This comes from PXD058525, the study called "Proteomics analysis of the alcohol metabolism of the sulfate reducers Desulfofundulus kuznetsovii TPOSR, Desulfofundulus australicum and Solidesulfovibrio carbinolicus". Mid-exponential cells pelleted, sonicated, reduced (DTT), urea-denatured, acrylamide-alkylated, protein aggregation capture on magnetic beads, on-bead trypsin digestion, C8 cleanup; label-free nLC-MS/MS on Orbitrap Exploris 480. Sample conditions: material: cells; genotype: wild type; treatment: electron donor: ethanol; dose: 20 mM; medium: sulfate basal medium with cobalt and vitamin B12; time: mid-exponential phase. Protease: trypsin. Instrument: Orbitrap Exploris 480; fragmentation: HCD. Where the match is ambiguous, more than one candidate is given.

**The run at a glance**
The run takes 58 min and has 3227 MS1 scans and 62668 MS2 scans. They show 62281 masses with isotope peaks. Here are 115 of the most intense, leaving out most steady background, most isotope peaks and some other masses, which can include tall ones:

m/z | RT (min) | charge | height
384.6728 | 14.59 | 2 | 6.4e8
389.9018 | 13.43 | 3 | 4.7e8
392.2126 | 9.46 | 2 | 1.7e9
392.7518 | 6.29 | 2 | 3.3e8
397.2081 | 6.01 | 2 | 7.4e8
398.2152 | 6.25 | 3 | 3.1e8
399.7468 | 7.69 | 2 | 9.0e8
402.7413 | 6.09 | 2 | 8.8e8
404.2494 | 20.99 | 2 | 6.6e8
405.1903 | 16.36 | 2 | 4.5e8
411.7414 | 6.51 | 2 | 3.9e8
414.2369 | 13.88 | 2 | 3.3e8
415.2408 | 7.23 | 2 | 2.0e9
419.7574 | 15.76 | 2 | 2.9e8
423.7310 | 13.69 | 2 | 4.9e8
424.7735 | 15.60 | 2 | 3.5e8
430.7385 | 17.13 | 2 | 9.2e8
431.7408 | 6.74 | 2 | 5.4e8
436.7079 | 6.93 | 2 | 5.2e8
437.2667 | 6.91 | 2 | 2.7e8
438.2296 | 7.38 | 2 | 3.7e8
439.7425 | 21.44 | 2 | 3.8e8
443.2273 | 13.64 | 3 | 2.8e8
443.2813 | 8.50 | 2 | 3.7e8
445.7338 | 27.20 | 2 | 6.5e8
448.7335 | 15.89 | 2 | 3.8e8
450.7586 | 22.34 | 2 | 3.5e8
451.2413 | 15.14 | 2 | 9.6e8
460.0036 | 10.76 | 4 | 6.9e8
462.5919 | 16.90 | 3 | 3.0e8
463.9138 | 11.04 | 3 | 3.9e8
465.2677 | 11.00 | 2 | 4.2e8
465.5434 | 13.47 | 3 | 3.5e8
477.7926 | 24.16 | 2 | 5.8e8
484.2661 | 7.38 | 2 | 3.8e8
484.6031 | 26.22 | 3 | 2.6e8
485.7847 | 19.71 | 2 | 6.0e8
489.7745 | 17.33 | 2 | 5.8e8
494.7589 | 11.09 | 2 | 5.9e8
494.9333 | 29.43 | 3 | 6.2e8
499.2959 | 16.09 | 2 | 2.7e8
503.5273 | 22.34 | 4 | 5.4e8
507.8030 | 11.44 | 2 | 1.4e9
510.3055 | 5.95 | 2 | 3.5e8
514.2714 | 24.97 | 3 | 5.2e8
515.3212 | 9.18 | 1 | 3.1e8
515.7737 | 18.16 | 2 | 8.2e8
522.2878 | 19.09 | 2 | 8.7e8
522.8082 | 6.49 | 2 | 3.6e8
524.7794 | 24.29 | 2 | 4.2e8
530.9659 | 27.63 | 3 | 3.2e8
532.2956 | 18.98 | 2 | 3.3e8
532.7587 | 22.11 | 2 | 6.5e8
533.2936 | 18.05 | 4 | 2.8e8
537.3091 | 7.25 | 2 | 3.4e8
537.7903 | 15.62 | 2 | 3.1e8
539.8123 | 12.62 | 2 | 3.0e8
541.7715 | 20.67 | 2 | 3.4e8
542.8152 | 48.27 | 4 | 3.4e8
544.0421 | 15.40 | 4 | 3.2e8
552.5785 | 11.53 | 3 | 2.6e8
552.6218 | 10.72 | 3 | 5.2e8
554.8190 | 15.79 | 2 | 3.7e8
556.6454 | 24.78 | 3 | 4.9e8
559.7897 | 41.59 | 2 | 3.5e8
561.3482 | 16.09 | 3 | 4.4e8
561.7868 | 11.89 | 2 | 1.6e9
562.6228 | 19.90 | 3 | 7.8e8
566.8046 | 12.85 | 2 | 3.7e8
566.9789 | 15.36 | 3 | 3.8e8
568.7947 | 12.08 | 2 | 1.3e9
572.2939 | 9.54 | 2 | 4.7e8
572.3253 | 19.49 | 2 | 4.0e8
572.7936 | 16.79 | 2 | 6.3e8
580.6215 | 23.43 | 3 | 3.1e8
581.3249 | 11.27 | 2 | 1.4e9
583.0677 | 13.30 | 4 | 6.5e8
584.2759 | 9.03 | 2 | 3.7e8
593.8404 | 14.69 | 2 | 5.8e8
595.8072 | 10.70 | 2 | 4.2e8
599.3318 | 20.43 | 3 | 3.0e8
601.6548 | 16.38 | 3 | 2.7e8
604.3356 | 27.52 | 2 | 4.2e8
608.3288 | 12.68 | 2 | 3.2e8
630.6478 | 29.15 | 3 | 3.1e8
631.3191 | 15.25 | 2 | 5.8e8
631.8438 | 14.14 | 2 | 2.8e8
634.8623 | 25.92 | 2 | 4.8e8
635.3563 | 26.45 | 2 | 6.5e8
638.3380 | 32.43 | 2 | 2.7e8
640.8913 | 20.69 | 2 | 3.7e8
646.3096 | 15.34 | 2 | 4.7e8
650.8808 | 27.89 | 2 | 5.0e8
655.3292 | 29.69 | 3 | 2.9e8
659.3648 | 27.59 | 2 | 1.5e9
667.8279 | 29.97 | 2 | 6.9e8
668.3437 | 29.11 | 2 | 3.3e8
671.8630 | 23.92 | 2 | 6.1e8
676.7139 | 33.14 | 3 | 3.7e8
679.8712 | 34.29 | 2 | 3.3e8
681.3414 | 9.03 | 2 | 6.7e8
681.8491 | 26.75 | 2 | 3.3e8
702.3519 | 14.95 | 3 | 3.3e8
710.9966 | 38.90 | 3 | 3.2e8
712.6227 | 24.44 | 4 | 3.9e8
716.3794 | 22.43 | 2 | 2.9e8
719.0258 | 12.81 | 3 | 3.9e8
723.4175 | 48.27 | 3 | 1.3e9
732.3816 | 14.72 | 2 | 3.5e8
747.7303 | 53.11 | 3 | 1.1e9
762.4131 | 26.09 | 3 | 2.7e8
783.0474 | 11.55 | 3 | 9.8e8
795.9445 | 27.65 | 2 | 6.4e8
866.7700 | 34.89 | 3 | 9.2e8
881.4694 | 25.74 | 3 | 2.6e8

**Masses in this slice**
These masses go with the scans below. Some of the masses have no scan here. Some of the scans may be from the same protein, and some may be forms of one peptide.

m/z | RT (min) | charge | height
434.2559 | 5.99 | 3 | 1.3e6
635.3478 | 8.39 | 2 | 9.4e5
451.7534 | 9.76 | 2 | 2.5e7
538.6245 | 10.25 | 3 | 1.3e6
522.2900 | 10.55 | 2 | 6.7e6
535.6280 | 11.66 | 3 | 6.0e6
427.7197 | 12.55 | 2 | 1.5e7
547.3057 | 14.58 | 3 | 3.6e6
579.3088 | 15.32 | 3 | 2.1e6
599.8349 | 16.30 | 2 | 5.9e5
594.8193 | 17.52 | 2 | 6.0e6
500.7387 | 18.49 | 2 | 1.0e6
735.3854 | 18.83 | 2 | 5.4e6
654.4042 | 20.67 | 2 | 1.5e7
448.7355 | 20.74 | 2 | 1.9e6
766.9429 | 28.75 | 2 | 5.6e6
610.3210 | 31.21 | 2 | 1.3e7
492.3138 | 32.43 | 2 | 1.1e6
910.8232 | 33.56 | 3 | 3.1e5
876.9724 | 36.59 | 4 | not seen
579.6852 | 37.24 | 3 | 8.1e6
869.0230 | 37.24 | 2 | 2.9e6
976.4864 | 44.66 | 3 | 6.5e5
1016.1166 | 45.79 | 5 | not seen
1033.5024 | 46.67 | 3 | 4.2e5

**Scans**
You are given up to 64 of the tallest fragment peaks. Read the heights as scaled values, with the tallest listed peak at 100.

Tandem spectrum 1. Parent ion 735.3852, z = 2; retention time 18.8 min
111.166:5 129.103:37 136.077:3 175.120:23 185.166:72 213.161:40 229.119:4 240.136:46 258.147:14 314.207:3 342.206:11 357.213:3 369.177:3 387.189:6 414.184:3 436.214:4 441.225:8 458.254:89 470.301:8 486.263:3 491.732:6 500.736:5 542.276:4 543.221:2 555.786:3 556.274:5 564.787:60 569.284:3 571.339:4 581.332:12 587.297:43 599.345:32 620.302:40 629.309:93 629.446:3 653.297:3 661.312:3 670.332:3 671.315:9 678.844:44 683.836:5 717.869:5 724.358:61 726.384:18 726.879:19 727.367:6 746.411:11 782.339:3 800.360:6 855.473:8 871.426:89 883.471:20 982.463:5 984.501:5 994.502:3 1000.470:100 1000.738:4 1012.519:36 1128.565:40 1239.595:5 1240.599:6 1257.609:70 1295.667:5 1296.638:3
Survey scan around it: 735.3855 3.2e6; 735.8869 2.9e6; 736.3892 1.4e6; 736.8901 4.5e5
Fragment matches: [(175.120, "y1"), (185.166, "a2"), (213.161, "b2"), (229.119, "int(VE)"), (240.136, "int(EK-H2O)"), (258.147, "int(EK)"), (314.207, "a3"), (342.206, "b3"), (357.213, "int(VEK)"), (369.177, "int(EKE-H2O)"), (387.189, "int(EKE)"), (436.214, "y6^2"), (441.225, "y3-NH3"), (458.254, "y3"), (470.301, "b4"), (486.263, "int(VEKE)"), (491.732, "y7-H2O^2"), (500.736, "y7^2"), (542.276, "int(KEFH)"), (543.221, "int(EFHE)"), (555.786, "y8-H2O^2"), (556.274, "y8-NH3^2"), (564.787, "y8^2"), (569.284, "y4-H2O"), (581.332, "b5-H2O"), (587.297, "y4"), (599.345, "b5"), (620.302, "y9-H2O^2"), (629.309, "y9^2"), (670.332, "y10-NH3^2"), (678.844, "y10^2"), (724.358, "y5"), (726.384, "precursor-H2O^2"), (726.879, "precursor-NH3^2"), (746.411, "b6"), (855.473, "a7"), (871.426, "y6"), (883.471, "b7"), (982.463, "y7-H2O"), (994.502, "b8-H2O"), (1000.470, "y7"), (1012.519, "b8"), (1128.565, "y8"), (1239.595, "y9-H2O"), (1240.599, "y9-H2O isotope"), (1257.609, "y9")]
Proposed peptides:
* LVEKEFHEPWR [high]
From: Uncharacterized protein (C3Y92_06070, A0A4P6HLM1, Solidesulfovibrio carbinolicus)

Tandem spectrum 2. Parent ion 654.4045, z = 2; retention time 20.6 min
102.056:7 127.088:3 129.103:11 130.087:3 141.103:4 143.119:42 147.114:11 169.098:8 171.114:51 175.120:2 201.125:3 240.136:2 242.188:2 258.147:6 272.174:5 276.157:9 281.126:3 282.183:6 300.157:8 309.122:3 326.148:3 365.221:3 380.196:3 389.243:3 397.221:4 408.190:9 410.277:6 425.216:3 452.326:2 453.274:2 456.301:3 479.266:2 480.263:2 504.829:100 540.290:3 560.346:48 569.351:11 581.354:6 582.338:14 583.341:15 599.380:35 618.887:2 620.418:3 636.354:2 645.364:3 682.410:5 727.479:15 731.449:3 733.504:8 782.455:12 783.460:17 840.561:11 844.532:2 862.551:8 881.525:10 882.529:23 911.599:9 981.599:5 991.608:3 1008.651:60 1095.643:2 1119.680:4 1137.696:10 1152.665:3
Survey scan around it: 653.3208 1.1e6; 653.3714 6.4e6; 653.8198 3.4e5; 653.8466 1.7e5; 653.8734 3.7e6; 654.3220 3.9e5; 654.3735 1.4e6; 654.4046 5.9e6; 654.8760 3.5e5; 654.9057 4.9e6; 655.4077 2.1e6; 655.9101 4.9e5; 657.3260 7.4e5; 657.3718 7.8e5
Fragment matches: [(102.056, "imm. E"), (129.103, "y1-H2O"), (130.087, "y1-NH3"), (141.103, "int(PA-CO)"), (143.119, "a2"), (147.114, "y1"), (169.098, "int(PA)"), (171.114, "b2"), (242.188, "int(LK)"), (258.147, "y2-H2O"), (276.157, "y2"), (282.183, "int(PAL)"), (300.157, "b3"), (389.243, "y3"), (410.277, "int(PALK)"), (452.326, "int(LKPL)"), (453.274, "int(PLIE)"), (456.301, "y8^2"), (504.829, "y9^2"), (560.346, "y10-H2O^2"), (569.351, "y10^2"), (581.354, "b11^2"), (599.380, "y5"), (618.887, "y11^2"), (620.418, "int(PALKPL)"), (727.479, "y6"), (840.561, "y7"), (911.599, "y8"), (1008.651, "y9"), (1119.680, "y10-H2O"), (1137.696, "y10")]
Proposed peptides:
* AVEPALKPLIEK [high]
From: Uncharacterized protein (C3Y92_06070, A0A4P6HLM1, Solidesulfovibrio carbinolicus)
Further peaks fit a co-eluting peptide: GPGNVVTVPVGPGR [z=2] - y1 175.120, b4 326.148, b5 425.216, y6 582.338, y8 782.455, y9 881.525

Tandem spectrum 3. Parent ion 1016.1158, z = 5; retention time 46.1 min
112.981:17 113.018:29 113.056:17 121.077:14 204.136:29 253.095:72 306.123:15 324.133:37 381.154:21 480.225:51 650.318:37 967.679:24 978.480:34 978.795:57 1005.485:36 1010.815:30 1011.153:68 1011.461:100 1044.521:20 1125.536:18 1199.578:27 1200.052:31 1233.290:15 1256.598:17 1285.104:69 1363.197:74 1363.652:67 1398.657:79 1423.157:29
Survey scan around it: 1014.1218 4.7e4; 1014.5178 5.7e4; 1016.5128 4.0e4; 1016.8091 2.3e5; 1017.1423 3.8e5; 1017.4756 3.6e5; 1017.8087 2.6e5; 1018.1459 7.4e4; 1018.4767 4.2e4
Fragment matches: none made
Proposed peptides: none found

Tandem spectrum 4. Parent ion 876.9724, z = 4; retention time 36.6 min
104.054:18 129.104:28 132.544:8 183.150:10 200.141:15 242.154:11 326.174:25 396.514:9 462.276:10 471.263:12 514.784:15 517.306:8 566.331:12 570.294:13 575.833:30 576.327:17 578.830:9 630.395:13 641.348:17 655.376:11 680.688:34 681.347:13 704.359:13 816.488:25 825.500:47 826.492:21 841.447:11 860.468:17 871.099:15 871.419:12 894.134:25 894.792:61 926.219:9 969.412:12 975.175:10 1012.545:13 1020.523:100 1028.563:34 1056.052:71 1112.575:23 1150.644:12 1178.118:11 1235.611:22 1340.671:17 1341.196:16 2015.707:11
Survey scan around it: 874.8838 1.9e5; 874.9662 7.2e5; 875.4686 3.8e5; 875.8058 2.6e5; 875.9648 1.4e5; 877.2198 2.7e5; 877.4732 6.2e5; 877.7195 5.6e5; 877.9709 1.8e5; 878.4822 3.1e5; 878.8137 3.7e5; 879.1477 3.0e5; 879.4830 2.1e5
Fragment matches: [(104.054, "imm. M"), (200.141, "a2"), (326.174, "int(PID)"), (471.263, "b4"), (514.784, "y9^2"), (517.306, "y5"), (566.331, "b5-H2O"), (575.833, "b11^2"), (578.830, "y10^2"), (630.395, "y6"), (641.348, "b12^2"), (655.376, "b6"), (680.688, "y18^3"), (704.359, "y19^3"), (816.488, "y7"), (894.134, "y24^3"), (1020.523, "y18^2"), (1028.563, "y9"), (1056.052, "y19^2"), (1112.575, "y20^2"), (1150.644, "b11"), (1178.118, "y21^2"), (1235.611, "y22^2"), (1340.671, "y24^2")]
Proposed peptides:
* NLDKLAGLPIDMIAPSHGQVYDKPDWIVAATR [fairly high]
From: MBL fold hydrolase (C3Y92_17855, A0A4P6HS45, Solidesulfovibrio carbinolicus)

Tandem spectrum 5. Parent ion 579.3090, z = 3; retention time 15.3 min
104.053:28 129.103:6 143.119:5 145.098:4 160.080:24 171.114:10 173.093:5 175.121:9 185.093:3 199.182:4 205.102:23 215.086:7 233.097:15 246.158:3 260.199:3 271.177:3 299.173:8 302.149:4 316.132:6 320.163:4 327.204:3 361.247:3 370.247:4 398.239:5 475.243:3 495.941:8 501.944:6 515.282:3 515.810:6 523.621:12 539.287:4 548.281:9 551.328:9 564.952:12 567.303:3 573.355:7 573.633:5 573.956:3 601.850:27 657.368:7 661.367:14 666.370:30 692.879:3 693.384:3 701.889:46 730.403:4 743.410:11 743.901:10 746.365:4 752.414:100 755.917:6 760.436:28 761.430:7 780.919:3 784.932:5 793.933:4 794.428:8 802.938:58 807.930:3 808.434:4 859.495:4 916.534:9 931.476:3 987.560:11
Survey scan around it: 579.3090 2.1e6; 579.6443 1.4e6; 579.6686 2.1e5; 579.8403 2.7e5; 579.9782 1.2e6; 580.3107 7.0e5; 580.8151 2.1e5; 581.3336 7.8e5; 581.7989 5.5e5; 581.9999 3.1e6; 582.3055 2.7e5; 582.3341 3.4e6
Fragment matches: [(104.053, "imm. M"), (145.098, "int(TA-CO)"), (173.093, "int(TA)"), (175.121, "y1"), (205.102, "a2"), (215.086, "b2-H2O"), (233.097, "b2"), (316.132, "b3-H2O"), (501.944, "y13^3"), (515.810, "y8^2"), (551.328, "y9^2"), (573.355, "y4"), (573.633, "precursor-NH3^3"), (601.850, "y10^2"), (657.368, "y11-H2O^2"), (666.370, "y11^2"), (692.879, "y12-H2O^2"), (693.384, "y12-NH3^2"), (701.889, "y12^2"), (743.410, "y13-H2O^2"), (743.901, "y13-NH3^2"), (752.414, "y13^2"), (793.933, "y14-H2O^2"), (794.428, "y14-NH3^2"), (802.938, "y14^2")]
Proposed peptides:
* MTTAETATKIDEIRR [high]
From: Quinolinate synthase (C3Y92_08320, A0A4P6HK20, Solidesulfovibrio carbinolicus)
Further peaks fit a co-eluting peptide: VAAGVVITNASR [z=2] - b2 171.114, b4 299.173, y5 548.281, y6 661.367, y7 760.436, y10 987.560

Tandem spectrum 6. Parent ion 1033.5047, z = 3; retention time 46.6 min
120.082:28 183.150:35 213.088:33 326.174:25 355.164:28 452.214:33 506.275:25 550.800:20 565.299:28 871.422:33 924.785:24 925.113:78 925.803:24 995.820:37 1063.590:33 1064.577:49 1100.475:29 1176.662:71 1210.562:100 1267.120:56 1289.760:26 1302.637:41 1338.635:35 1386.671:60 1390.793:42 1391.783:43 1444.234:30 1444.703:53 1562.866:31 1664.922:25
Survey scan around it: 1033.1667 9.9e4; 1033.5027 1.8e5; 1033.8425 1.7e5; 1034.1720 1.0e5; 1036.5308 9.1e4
Fragment matches: [(120.082, "imm. F"), (183.150, "a2"), (326.174, "b3"), (355.164, "int(DPAA)"), (452.214, "int(PDPAA)"), (506.275, "y4"), (565.299, "b6"), (924.785, "y25^3"), (925.113, "y25^3 isotope"), (1210.562, "y21^2"), (1267.120, "y22^2"), (1302.637, "y23^2"), (1386.671, "y25^2")]
Proposed peptides:
* LPDPAAIAEQEEIGDRSSEFAFAFDLMK as its M+1 isotope [low]
From: Uncharacterized protein (C3Y92_06070, A0A4P6HLM1, Solidesulfovibrio carbinolicus), if the peptide is right

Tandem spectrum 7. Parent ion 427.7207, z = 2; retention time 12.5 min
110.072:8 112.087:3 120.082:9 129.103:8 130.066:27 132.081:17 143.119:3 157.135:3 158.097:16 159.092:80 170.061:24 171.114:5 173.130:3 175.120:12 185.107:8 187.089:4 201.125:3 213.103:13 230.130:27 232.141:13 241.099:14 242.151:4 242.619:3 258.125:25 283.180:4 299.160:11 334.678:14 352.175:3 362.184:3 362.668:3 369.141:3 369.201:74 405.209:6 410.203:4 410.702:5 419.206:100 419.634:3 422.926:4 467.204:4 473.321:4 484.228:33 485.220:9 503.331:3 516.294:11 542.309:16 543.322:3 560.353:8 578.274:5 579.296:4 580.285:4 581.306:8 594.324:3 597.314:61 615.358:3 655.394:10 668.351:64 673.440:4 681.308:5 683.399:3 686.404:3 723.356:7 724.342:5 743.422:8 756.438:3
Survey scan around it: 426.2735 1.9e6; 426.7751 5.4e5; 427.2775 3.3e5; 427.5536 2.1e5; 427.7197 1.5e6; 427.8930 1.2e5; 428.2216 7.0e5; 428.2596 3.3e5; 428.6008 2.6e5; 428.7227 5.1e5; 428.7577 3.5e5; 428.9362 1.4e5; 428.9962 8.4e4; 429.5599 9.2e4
Fragment matches: [(110.072, "imm. H"), (112.087, "imm. R-NH3"), (159.092, "imm. W"), (175.120, "y1"), (230.130, "a2"), (232.141, "y2"), (242.619, "y4^2"), (258.125, "b2"), (299.160, "y5^2"), (334.678, "y6^2"), (352.175, "y3-NH3"), (369.201, "y3"), (419.206, "precursor-NH3^2"), (467.204, "y4-NH3"), (484.228, "y4"), (580.285, "y5-NH3"), (597.314, "y5"), (668.351, "y6")]
Proposed peptides:
* WALDHGR [high]
From: Quinolinate synthase (C3Y92_08320, A0A4P6HK20, Solidesulfovibrio carbinolicus)

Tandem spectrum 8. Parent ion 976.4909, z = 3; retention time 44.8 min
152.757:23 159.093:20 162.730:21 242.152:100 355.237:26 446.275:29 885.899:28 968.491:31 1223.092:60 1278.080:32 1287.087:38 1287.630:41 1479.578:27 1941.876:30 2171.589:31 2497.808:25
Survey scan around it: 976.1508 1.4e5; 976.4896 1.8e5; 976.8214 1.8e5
Fragment matches: [(159.093, "imm. W"), (242.152, "b3"), (355.237, "b4"), (446.275, "y3"), (885.899, "y16^2"), (1278.080, "y24-NH3^2")]
Proposed peptides:
* AGLIQAEAFIAAHVEDAGVSEDGNDWIK as its M+1 isotope [low]
From: Uncharacterized protein (C3Y92_06070, A0A4P6HLM1, Solidesulfovibrio carbinolicus), if the peptide is right

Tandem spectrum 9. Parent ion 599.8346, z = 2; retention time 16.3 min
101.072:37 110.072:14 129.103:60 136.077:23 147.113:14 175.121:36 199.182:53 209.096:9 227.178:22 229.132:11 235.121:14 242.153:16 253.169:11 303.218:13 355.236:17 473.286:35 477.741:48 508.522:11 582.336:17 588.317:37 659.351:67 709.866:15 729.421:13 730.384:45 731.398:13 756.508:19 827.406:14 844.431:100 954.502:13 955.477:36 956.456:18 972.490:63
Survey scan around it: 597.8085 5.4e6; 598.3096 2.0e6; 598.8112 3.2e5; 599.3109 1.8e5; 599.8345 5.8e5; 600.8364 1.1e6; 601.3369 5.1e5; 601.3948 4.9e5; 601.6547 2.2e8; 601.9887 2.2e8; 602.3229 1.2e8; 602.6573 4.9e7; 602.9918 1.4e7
Fragment matches: [(101.072, "imm. Q"), (175.121, "y1"), (199.182, "a2"), (227.178, "b2"), (242.153, "int(LQ)"), (355.236, "b3"), (473.286, "y4"), (477.741, "y9-H2O^2"), (588.317, "y5"), (659.351, "y6"), (730.384, "y7"), (827.406, "y8-NH3"), (844.431, "y8"), (955.477, "y9-NH3"), (972.490, "y9")]
Proposed peptides:
* LLQNAADNAIR [high]
From: L-2-hydroxyglutarate oxidase (C3Y92_00675, A0A4P6HFA4, Solidesulfovibrio carbinolicus)

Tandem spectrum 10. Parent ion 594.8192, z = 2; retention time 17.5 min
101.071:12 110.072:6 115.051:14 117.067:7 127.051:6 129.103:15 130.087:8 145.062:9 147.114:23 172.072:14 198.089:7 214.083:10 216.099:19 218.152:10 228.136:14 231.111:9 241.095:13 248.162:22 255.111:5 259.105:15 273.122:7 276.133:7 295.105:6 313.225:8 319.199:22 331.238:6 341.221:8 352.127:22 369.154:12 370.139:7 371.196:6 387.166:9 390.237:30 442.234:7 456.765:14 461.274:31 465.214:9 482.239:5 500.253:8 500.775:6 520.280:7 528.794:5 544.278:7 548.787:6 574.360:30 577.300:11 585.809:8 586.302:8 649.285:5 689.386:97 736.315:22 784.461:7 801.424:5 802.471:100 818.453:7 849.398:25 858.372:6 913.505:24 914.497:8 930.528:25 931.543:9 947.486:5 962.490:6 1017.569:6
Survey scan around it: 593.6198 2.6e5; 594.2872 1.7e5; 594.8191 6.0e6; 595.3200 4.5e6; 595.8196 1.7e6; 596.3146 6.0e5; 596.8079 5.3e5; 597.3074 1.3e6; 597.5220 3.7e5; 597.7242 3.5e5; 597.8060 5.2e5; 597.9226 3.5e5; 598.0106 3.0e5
Fragment matches: [(101.071, "imm. Q"), (115.051, "b2"), (117.067, "int(GS-CO)"), (127.051, "int(GS-H2O)"), (129.103, "y1-H2O"), (130.087, "y1-NH3"), (145.062, "int(GS)"), (147.114, "y1"), (172.072, "b3"), (198.089, "int(SQ-H2O)"), (216.099, "int(SQ)"), (231.111, "a4"), (241.095, "b4-H2O"), (248.162, "y2"), (255.111, "int(GSQ-H2O)"), (259.105, "b4"), (273.122, "int(GSQ)"), (319.199, "y3"), (369.154, "b5-H2O"), (370.139, "b5-NH3"), (371.196, "int(DLAA)"), (387.166, "b5"), (390.237, "y4"), (456.765, "y9-H2O^2"), (461.274, "y5"), (482.239, "b6-H2O"), (500.253, "b6"), (500.775, "y10-NH3^2"), (528.794, "y11-H2O^2"), (574.360, "y6"), (585.809, "precursor-H2O^2"), (586.302, "precursor-NH3^2"), (689.386, "y7"), (784.461, "y8-H2O"), (802.471, "y8"), (913.505, "y9-NH3"), (930.528, "y9"), (1017.569, "y10")]
Proposed peptides:
* GGGSQLDLAAATK [high]
From: Quinolinate synthase (C3Y92_08320, A0A4P6HK20, Solidesulfovibrio carbinolicus)

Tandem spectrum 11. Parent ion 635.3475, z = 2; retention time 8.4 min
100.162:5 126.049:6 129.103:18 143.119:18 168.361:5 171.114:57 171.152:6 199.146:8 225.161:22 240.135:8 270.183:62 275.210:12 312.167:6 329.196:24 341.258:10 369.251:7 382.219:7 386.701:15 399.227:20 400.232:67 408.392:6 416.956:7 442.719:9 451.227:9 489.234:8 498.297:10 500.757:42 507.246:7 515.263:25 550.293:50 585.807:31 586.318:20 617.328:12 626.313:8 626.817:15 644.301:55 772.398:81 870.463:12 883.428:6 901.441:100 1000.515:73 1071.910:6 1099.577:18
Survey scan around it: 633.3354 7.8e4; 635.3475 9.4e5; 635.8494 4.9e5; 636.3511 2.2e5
Fragment matches: [(143.119, "a2"), (171.114, "b2"), (199.146, "int(VV)"), (270.183, "b3"), (312.167, "y3-NH3"), (329.196, "y3"), (341.258, "a4"), (369.251, "b4"), (382.219, "y4-H2O"), (386.701, "y7^2"), (399.227, "int(AVVE)"), (400.232, "y4"), (451.227, "y8^2"), (498.297, "b5"), (500.757, "y9^2"), (515.263, "y5"), (550.293, "y10^2"), (585.807, "y11^2"), (644.301, "y6"), (772.398, "y7"), (870.463, "b8"), (883.428, "y8-H2O"), (901.441, "y8"), (1000.515, "y9"), (1099.577, "y10")]
Proposed peptides:
* VAVVEKEDAPGR [high]
From: L-2-hydroxyglutarate oxidase (C3Y92_00675, A0A4P6HFA4, Solidesulfovibrio carbinolicus)

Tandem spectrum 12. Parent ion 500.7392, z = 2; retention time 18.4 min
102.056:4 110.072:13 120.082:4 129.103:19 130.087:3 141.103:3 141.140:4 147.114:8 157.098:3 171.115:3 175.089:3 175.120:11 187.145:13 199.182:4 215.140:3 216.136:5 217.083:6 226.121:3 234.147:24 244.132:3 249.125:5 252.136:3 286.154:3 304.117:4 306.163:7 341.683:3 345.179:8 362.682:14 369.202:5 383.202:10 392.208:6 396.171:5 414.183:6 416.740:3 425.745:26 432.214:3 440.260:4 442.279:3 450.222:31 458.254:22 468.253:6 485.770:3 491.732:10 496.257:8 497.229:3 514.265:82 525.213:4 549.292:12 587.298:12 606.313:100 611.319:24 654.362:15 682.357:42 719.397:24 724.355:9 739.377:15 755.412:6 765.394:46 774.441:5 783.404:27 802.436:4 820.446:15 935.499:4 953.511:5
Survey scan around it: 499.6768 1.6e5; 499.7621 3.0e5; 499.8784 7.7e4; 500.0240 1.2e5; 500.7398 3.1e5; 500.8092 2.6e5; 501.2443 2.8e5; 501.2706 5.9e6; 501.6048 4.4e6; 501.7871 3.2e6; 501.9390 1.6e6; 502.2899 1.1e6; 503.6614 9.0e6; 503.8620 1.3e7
Compared with scan 1, this peptide measures about 469.29 Da lighter. The peaks in common include scan 1's y1, y3, y4 and y5. Moved by the same mass: scan 1's b7 to 414.183 (b3 here).
Fragment matches: [(102.056, "a1"), (110.072, "imm. H"), (120.082, "imm. F"), (175.120, "y1"), (249.125, "a2"), (362.682, "y5^2"), (396.171, "b3-H2O"), (414.183, "b3"), (458.254, "y3"), (491.732, "precursor-H2O^2"), (525.213, "b4-H2O"), (587.298, "y4"), (724.355, "y5")]
Proposed peptides:
* EFHEPWR [low]
From: Uncharacterized protein (C3Y92_06070, A0A4P6HLM1, Solidesulfovibrio carbinolicus), if the peptide is right
Further peaks fit a co-eluting peptide: ERIDPATLGVSESK [z=3] - y1 147.114, y2 234.147, b2 286.154, y4 450.222, b4 514.265, y5 549.292, y6 606.313, b5 611.319, b6 682.357, y7 719.397, b7 783.404, y8 820.446, b9 953.511

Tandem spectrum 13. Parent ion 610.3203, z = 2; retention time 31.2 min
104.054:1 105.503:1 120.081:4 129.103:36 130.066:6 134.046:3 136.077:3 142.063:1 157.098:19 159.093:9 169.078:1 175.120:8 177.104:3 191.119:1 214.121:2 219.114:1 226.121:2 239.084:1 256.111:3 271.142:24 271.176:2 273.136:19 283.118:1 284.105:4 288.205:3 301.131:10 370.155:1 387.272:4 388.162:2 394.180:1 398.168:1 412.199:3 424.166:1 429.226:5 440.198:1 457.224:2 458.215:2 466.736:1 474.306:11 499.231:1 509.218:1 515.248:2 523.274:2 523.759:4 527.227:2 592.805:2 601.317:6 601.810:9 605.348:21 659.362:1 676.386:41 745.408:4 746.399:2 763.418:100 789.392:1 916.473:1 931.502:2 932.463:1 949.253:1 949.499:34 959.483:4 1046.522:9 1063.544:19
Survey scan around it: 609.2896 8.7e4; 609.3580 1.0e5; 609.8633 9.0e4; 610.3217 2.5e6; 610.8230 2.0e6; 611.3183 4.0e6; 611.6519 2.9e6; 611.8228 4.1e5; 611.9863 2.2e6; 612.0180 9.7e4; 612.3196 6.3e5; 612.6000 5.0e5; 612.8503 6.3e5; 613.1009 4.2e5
Fragment matches: [(104.054, "imm. M"), (129.103, "a2"), (157.098, "b2"), (159.093, "imm. W"), (175.120, "y1"), (214.121, "int(VN)"), (271.142, "b3"), (271.176, "y2-NH3"), (273.136, "int(NW-CO)"), (288.205, "y2"), (301.131, "int(NW)"), (370.155, "int(NWS-H2O)"), (387.272, "y3"), (388.162, "int(NWS)"), (429.226, "a4"), (440.198, "b4-NH3"), (457.224, "b4"), (466.736, "y8-NH3^2"), (474.306, "y4"), (523.274, "y9-H2O^2"), (523.759, "y9-NH3^2"), (527.227, "b5-NH3"), (601.317, "precursor-H2O^2"), (601.810, "precursor-NH3^2"), (605.348, "y5"), (659.362, "y6-NH3"), (676.386, "y6"), (745.408, "y7-H2O"), (763.418, "y7"), (949.499, "y8"), (1046.522, "y9-NH3"), (1063.544, "y9")]
Proposed peptides:
* GVNWSAMSVIR [high]
From: Uncharacterized protein (C3Y92_06070, A0A4P6HLM1, Solidesulfovibrio carbinolicus)

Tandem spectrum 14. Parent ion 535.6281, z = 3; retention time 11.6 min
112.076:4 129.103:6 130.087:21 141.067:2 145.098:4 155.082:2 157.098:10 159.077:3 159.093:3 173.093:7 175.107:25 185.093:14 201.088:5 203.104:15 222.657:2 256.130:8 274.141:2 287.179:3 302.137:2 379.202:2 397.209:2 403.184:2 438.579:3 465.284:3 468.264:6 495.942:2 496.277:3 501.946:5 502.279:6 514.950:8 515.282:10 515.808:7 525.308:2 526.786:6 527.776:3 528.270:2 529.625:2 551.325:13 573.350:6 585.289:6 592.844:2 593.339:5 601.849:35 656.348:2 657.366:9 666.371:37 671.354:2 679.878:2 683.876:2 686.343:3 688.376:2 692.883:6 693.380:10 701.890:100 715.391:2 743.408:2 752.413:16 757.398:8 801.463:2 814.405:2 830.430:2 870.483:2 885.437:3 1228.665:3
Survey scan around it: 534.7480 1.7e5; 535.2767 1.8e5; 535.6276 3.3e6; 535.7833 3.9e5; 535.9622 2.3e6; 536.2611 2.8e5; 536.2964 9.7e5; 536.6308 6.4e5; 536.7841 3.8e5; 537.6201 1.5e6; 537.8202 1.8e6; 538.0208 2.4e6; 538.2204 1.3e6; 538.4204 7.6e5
Relative to scan 5, this peptide measures about 131.04 Da lighter. Shared peaks include scan 5's y4, y8^2, y9^2, y10^2, y11^2, y12^2, y13^2 and y13^3.
Fragment matches: [(145.098, "int(TA-CO)"), (155.082, "int(TA-H2O)"), (173.093, "int(TA)"), (175.107, "a2"), (185.093, "b2-H2O"), (201.088, "int(AE)"), (203.104, "b2"), (222.657, "y3^2"), (256.130, "b3-H2O"), (274.141, "b3"), (287.179, "y4^2"), (302.137, "int(TAE)"), (403.184, "b4"), (465.284, "y7^2"), (468.264, "y12^3"), (501.946, "y13^3"), (502.279, "y13^3 isotope"), (515.808, "y8^2"), (529.625, "precursor-H2O^3"), (551.325, "y9^2"), (573.350, "y4"), (592.844, "y10-H2O^2"), (593.339, "y10-NH3^2"), (601.849, "y10^2"), (657.366, "y11-H2O^2"), (666.371, "y11^2"), (671.354, "y5-NH3"), (688.376, "y5"), (692.883, "y12-H2O^2"), (693.380, "y12-NH3^2"), (701.890, "y12^2"), (743.408, "y13-H2O^2"), (752.413, "y13^2"), (801.463, "y6")]
Proposed peptides:
* TTAETATKIDEIRR [high]
From: Quinolinate synthase (C3Y92_08320, A0A4P6HK20, Solidesulfovibrio carbinolicus)

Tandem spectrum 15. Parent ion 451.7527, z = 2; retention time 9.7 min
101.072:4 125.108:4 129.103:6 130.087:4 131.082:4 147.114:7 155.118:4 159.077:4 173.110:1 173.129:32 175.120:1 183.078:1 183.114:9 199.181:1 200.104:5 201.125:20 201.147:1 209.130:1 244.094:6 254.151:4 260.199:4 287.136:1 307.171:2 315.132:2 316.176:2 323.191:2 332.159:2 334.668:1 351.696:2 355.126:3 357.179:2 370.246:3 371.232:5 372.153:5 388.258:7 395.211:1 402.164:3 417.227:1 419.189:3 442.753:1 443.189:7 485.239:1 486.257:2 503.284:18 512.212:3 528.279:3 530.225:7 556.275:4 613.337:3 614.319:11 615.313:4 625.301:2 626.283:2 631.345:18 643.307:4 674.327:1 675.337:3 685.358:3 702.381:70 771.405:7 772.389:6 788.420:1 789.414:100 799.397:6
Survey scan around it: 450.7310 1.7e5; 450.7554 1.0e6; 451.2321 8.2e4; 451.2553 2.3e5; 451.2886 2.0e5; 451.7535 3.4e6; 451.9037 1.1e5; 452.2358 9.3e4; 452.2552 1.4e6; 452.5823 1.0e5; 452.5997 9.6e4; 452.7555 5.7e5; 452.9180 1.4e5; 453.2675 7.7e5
Fragment matches: [(101.072, "imm. Q"), (129.103, "y1-H2O"), (130.087, "y1-NH3"), (131.082, "int(SA-CO)"), (147.114, "y1"), (159.077, "int(SA)"), (173.129, "a2"), (183.114, "b2-H2O"), (200.104, "int(AQ)"), (201.125, "b2"), (244.094, "int(QD)"), (254.151, "b3-H2O"), (260.199, "y2"), (287.136, "int(SAQ)"), (307.171, "y5-H2O^2"), (315.132, "int(AQD)"), (316.176, "y5^2"), (351.696, "y6^2"), (357.179, "int(DQI)"), (370.246, "y3-H2O"), (371.232, "y3-NH3"), (372.153, "int(QDQ)"), (388.258, "y3"), (395.211, "y7^2"), (402.164, "int(SAQD)"), (442.753, "precursor-H2O^2"), (443.189, "int(AQDQ)"), (485.239, "int(QDQI)"), (486.257, "y4-NH3"), (503.284, "y4"), (613.337, "y5-H2O"), (614.319, "y5-NH3"), (615.313, "a6"), (625.301, "b6-H2O"), (626.283, "b6-NH3"), (631.345, "y5"), (643.307, "b6"), (685.358, "y6-NH3"), (702.381, "y6"), (771.405, "y7-H2O"), (772.389, "y7-NH3"), (789.414, "y7")]
Proposed peptides:
* LSAQDQIK [high]
From: Uncharacterized protein (C3Y92_06070, A0A4P6HLM1, Solidesulfovibrio carbinolicus)

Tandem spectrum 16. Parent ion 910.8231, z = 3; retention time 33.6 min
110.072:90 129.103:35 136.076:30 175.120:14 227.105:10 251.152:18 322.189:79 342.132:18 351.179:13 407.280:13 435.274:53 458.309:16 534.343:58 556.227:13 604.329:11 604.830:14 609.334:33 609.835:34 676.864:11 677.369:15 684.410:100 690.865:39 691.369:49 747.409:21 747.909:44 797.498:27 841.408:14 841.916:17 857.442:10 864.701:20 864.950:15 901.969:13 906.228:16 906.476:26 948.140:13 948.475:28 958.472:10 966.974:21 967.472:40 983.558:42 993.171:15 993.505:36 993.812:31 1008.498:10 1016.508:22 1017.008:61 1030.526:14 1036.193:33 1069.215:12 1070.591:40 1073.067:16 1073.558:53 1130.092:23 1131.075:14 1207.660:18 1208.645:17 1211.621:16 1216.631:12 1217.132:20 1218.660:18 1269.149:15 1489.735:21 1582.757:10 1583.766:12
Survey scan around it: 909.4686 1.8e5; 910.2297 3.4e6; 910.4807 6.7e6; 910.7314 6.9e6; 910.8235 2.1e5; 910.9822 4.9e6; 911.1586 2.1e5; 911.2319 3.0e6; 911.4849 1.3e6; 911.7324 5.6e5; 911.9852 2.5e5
Fragment matches: none made
Proposed peptides: unassigned
Seems to contain ions of: LAHLVKPEDVDYLIVNHVEMDHSGELPELVAR [z=4] - y1 175.120, b3 322.189, b4 435.274, y4 458.309, b5 534.343, y9 983.558, y10 1070.591, y14 1582.757

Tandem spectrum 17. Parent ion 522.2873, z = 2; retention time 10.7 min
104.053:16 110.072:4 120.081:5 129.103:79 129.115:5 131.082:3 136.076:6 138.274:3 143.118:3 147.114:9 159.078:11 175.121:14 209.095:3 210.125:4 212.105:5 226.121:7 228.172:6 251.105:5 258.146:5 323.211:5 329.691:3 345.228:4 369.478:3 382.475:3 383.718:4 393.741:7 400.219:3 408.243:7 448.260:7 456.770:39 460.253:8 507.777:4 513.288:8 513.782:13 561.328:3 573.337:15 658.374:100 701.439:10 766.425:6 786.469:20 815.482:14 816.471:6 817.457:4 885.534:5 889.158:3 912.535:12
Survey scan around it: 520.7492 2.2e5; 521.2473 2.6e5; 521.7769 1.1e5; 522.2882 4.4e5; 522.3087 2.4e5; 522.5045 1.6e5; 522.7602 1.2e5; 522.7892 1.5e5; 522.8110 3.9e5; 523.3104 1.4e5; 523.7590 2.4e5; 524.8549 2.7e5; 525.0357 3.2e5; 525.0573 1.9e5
Fragment matches: [(104.053, "imm. M"), (129.115, "imm. R"), (175.121, "y1"), (345.228, "y3"), (408.243, "y7^2"), (448.260, "y8-NH3^2"), (456.770, "y8^2"), (460.253, "y4"), (513.288, "precursor-H2O^2"), (513.782, "precursor-NH3^2"), (573.337, "y5"), (701.439, "y6"), (815.482, "y7"), (912.535, "y8")]
Proposed peptides:
* MPNKIDAVR [fairly high]
From: Uncharacterized protein (C3Y92_06070, A0A4P6HLM1, Solidesulfovibrio carbinolicus)

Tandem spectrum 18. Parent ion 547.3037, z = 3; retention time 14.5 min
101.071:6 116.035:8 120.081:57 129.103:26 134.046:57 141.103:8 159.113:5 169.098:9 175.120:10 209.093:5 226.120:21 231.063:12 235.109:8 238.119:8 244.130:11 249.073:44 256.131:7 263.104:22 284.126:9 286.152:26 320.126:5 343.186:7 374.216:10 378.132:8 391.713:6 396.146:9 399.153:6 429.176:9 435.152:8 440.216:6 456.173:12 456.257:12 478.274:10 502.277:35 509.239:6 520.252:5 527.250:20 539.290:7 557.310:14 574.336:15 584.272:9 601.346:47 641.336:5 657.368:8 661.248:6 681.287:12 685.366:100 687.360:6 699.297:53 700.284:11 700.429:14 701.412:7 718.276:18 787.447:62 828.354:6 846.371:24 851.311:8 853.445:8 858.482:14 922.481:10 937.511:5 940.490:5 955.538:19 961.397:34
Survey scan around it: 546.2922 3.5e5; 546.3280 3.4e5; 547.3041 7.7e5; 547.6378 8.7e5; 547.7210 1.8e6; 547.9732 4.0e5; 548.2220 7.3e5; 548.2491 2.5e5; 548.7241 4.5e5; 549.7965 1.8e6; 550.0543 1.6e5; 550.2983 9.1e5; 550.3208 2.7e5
Fragment matches: [(101.071, "imm. Q"), (175.120, "y1"), (238.119, "int(PAS-H2O)"), (256.131, "int(PAS)"), (343.186, "b6^2"), (374.216, "y3"), (391.713, "b7^2"), (456.257, "b4"), (478.274, "y9^2"), (502.277, "y4"), (557.310, "b5"), (601.346, "y5"), (641.336, "y12-H2O^2"), (657.368, "a6"), (685.366, "b6"), (787.447, "y7"), (858.482, "y8"), (922.481, "b9-H2O"), (940.490, "b9"), (955.538, "y9")]
Proposed peptides:
* ARIDTQPASVVQQAR [high]
From: Uncharacterized protein (C3Y92_06070, A0A4P6HLM1, Solidesulfovibrio carbinolicus)

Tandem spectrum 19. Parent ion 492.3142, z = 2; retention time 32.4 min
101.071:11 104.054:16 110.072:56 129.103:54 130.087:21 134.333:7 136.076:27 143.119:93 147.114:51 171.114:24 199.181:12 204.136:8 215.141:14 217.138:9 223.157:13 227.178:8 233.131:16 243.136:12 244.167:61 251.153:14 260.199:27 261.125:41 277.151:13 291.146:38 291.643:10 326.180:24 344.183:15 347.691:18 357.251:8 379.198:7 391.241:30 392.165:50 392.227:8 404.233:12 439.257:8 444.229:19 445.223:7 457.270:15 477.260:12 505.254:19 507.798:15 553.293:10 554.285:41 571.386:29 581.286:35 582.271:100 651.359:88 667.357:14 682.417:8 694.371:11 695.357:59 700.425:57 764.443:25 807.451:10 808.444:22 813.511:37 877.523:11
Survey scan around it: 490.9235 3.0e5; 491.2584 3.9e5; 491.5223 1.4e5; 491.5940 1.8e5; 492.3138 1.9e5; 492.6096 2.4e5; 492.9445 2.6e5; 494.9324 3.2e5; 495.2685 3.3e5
Fragment matches: [(129.103, "y1-H2O"), (130.087, "y1-NH3"), (143.119, "a2"), (147.114, "y1"), (171.114, "b2"), (244.167, "y2"), (344.183, "int(IET)"), (357.251, "y3"), (457.270, "int(IIET)"), (571.386, "y5"), (682.417, "y6-H2O"), (700.425, "y6"), (813.511, "y7")]
Proposed peptides:
* GIIETLLPK [fairly high]
From: Uncharacterized protein (C3Y92_06070, A0A4P6HLM1, Solidesulfovibrio carbinolicus)
Further peaks fit a co-eluting peptide: QGYIHLLPYMLK [z=3] - y2 260.199, y3 391.241, y5 651.359, y6 764.443, y7 877.523

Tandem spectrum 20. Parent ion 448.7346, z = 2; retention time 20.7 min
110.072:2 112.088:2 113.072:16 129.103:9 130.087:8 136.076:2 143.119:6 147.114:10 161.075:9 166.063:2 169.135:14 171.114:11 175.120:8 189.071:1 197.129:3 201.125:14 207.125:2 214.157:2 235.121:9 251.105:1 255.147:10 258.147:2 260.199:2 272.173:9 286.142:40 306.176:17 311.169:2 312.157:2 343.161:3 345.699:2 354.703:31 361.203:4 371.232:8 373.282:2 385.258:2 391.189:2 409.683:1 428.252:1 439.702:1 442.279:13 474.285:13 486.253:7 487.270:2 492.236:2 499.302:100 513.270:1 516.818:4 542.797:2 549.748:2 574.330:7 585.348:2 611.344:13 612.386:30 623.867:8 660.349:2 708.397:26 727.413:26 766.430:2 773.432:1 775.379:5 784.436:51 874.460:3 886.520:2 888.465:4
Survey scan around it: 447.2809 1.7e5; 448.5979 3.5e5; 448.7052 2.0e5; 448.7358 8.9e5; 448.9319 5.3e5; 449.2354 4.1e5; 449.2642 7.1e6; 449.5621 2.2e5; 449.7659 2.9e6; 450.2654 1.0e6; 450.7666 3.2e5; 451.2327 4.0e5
Fragment matches: [(110.072, "imm. H"), (112.088, "imm. R-NH3"), (161.075, "a2"), (175.120, "y1"), (189.071, "b2"), (306.176, "y4^2"), (354.703, "y5^2"), (361.203, "y2"), (474.285, "y3"), (611.344, "y4"), (708.397, "y5")]
Proposed peptides:
* GMPHLWR [fairly high]
From: Uncharacterized protein (C3Y92_06070, A0A4P6HLM1, Solidesulfovibrio carbinolicus)
Further peaks fit a co-eluting peptide: LGDIGGIPR [z=2] - b2 171.114, y2 272.173, b3 286.142, y3 385.258, y4 442.279, y5 499.302, b6 513.270, y6 612.386, y7 727.413, y8 784.436

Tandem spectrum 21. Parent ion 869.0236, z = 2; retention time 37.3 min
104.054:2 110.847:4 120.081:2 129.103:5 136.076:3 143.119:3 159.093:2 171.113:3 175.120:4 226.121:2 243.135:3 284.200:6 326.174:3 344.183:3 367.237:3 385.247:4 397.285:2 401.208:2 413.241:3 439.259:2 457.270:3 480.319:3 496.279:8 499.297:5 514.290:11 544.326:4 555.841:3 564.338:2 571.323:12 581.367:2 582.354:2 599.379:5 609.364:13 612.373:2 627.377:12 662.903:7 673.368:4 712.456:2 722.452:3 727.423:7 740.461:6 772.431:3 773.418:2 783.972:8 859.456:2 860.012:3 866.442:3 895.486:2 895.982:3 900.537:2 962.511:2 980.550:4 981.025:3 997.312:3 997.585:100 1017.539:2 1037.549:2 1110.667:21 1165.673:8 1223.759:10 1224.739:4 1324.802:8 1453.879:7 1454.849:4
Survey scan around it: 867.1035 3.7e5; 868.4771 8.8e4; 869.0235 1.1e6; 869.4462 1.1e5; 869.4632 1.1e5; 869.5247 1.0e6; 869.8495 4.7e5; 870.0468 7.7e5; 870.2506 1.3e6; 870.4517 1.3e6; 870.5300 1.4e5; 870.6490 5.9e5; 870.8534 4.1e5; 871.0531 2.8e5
Compared with scan 19, the neutral mass is about 753.42 Da heavier. Recurring here: scan 19's b2. Moved by the same mass: that scan's y1 to 900.537 (y8 here), y2 to 997.585 (y9 here), y3 to 1110.667 (y10 here), y5 to 1324.802 (y12 here).
Fragment matches: [(143.119, "a2"), (171.113, "b2"), (175.120, "y1"), (243.135, "int(IE)"), (284.200, "b3"), (326.174, "int(IET-H2O)"), (344.183, "int(IET)"), (385.247, "a4"), (413.241, "b4"), (457.270, "int(IIET)"), (496.279, "b5-H2O"), (499.297, "y9^2"), (514.290, "b5"), (544.326, "y5"), (555.841, "y10^2"), (599.379, "a6"), (609.364, "b6-H2O"), (612.373, "y11^2"), (627.377, "b6"), (662.903, "y12^2"), (673.368, "y6"), (722.452, "b7-H2O"), (727.423, "y13^2"), (740.461, "b7"), (772.431, "y7"), (783.972, "y14^2"), (860.012, "precursor-H2O^2"), (900.537, "y8"), (980.550, "y9-NH3"), (997.585, "y9"), (1110.667, "y10"), (1223.759, "y11"), (1324.802, "y12")]
Proposed peptides:
* GIIETLLPKVEAVAQR [high]
From: Uncharacterized protein (C3Y92_06070, A0A4P6HLM1, Solidesulfovibrio carbinolicus)

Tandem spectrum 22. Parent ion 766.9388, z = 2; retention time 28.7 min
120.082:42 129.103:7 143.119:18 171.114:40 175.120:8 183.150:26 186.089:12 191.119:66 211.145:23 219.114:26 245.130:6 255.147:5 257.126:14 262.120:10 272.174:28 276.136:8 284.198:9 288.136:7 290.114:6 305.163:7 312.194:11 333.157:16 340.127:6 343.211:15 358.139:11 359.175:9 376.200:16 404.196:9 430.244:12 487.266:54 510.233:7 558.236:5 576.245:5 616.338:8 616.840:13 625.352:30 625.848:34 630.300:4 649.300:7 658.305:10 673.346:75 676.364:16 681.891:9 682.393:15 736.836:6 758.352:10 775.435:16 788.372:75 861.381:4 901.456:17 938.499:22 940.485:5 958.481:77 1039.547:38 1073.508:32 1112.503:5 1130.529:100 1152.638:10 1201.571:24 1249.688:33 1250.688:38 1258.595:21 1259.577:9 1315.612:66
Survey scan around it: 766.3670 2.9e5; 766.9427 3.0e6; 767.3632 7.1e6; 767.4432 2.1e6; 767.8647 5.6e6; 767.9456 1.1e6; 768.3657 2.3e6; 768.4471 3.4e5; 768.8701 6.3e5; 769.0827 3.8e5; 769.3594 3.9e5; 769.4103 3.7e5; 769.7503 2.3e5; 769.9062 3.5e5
Fragment matches: [(129.103, "y1-H2O"), (143.119, "a2"), (171.114, "b2"), (284.198, "b3"), (616.338, "y12-H2O^2"), (616.840, "y12-NH3^2"), (625.352, "y12^2"), (625.848, "y12^2 isotope"), (676.364, "y7"), (681.891, "y13^2"), (775.435, "y8"), (938.499, "y9"), (1039.547, "y10"), (1152.638, "y11"), (1249.688, "y12"), (1250.688, "y12 isotope")]
Proposed peptides:
* AVLPLTYVNSSAAVK [fairly high]
From: Quinolinate synthase (C3Y92_08320, A0A4P6HK20, Solidesulfovibrio carbinolicus)
Further peaks fit a co-eluting peptide: AFGGAGDGLDWGSAPR [z=2] - y1 175.120, b2 219.114, y2 272.174, b3 276.136, b4 333.157, y3 343.211, b5 404.196, y4 430.244, y5 487.266, b7 576.245, y6 673.346, y7 788.372, b10 861.381, y8 901.456, y9 958.481, y10 1073.508, y11 1130.529, y12 1201.571, y13 1258.595, y14 1315.612

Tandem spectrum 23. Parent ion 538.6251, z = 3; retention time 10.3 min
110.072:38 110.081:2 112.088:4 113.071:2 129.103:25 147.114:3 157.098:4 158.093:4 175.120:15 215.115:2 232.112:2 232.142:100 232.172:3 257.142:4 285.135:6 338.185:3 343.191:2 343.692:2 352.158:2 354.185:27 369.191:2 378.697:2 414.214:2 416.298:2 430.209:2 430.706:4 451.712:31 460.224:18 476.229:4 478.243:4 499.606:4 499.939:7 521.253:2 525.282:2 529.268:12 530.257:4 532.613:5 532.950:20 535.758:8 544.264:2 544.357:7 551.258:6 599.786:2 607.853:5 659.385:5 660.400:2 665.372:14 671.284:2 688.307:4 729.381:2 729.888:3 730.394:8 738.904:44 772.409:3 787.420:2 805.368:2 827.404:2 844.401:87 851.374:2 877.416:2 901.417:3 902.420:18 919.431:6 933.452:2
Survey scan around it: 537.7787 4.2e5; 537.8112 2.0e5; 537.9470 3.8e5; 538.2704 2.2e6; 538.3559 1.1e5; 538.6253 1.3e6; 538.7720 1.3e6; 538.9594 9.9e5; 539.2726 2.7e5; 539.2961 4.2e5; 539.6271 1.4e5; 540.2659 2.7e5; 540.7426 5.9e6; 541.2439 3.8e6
Fragment matches: [(110.072, "imm. H"), (112.088, "imm. R-NH3"), (158.093, "y1-NH3"), (175.120, "y1"), (257.142, "a2"), (285.135, "b2"), (378.697, "b6^2"), (414.214, "b7^2"), (416.298, "y3"), (478.243, "b8^2"), (532.613, "precursor-H2O^3"), (532.950, "precursor-NH3^3"), (535.758, "b9^2"), (544.357, "y4"), (599.786, "b10^2"), (607.853, "y10^2"), (659.385, "y5"), (665.372, "y11^2"), (729.888, "y12-H2O^2"), (730.394, "y12-NH3^2"), (738.904, "y12^2")]
Proposed peptides:
* HFDRLSAQDQIKR [high]
From: Uncharacterized protein (C3Y92_06070, A0A4P6HLM1, Solidesulfovibrio carbinolicus)
Further peaks fit a co-eluting peptide: GVPDRGFDGR [z=2] - b2 157.098, y2 232.142, b5 525.282, y5 551.258, b8 844.401, b9 901.417

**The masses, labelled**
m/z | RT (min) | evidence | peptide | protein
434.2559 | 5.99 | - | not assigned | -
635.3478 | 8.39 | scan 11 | VAVVEKEDAPGR | L-2-hydroxyglutarate oxidase (A0A4P6HFA4)
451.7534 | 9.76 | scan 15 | LSAQDQIK | Uncharacterized protein (A0A4P6HLM1)
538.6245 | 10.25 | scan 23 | HFDRLSAQDQIKR | Uncharacterized protein (A0A4P6HLM1)
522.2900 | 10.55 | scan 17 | MPNKIDAVR | Uncharacterized protein (A0A4P6HLM1)
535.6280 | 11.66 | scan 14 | TTAETATKIDEIRR | Quinolinate synthase (A0A4P6HK20)
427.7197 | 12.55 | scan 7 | WALDHGR | Quinolinate synthase (A0A4P6HK20)
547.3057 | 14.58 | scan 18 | ARIDTQPASVVQQAR | Uncharacterized protein (A0A4P6HLM1)
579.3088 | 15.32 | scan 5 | MTTAETATKIDEIRR | Quinolinate synthase (A0A4P6HK20)
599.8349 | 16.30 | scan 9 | LLQNAADNAIR | L-2-hydroxyglutarate oxidase (A0A4P6HFA4)
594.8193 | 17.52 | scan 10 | GGGSQLDLAAATK | Quinolinate synthase (A0A4P6HK20)
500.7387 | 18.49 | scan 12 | EFHEPWR (uncertain) | Uncharacterized protein (A0A4P6HLM1), if the peptide is right
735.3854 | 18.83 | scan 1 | LVEKEFHEPWR | Uncharacterized protein (A0A4P6HLM1)
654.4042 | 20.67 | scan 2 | AVEPALKPLIEK | Uncharacterized protein (A0A4P6HLM1)
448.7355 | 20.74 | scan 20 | GMPHLWR | Uncharacterized protein (A0A4P6HLM1)
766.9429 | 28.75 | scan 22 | AVLPLTYVNSSAAVK | Quinolinate synthase (A0A4P6HK20)
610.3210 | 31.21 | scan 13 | GVNWSAMSVIR | Uncharacterized protein (A0A4P6HLM1)
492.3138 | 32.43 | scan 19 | GIIETLLPK | Uncharacterized protein (A0A4P6HLM1)
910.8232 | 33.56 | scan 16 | not assigned | -
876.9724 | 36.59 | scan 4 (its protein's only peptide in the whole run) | NLDKLAGLPIDMIAPSHGQVYDKPDWIVAATR | MBL fold hydrolase (A0A4P6HS45) (rests on one peptide)
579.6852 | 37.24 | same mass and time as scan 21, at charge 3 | GIIETLLPKVEAVAQR | Uncharacterized protein (A0A4P6HLM1)
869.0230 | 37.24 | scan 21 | GIIETLLPKVEAVAQR | Uncharacterized protein (A0A4P6HLM1)
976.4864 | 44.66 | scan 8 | AGLIQAEAFIAAHVEDAGVSEDGNDWIK as its M+1 isotope (uncertain) | Uncharacterized protein (A0A4P6HLM1), if the peptide is right
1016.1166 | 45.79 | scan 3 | not assigned | -
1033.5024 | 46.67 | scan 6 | LPDPAAIAEQEEIGDRSSEFAFAFDLMK as its M+1 isotope (uncertain) | Uncharacterized protein (A0A4P6HLM1), if the peptide is right

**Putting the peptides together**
- Scans 1, 2, 13, 15, 17, 18, 19, 20, 21 and 23: 10 peptides of Uncharacterized protein (C3Y92_06070, A0A4P6HLM1, Solidesulfovibrio carbinolicus). These scans cover residues 9-19, 25-36, 98-110, 122-152, 291-297, 319-327 and 356-366 of its 381 residues. Scans 6, 8 and 12 may belong here too.
- Scans 5, 7, 10, 14 and 22: 5 peptides of Quinolinate synthase (C3Y92_08320, A0A4P6HK20, Solidesulfovibrio carbinolicus). These scans cover residues 1-15, 113-127, 149-155 and 187-199 of its 344 residues.
- Scans 9 and 11: 2 peptides of L-2-hydroxyglutarate oxidase (C3Y92_00675, A0A4P6HFA4, Solidesulfovibrio carbinolicus). These scans cover residues 31-42 and 107-117 of its 400 residues.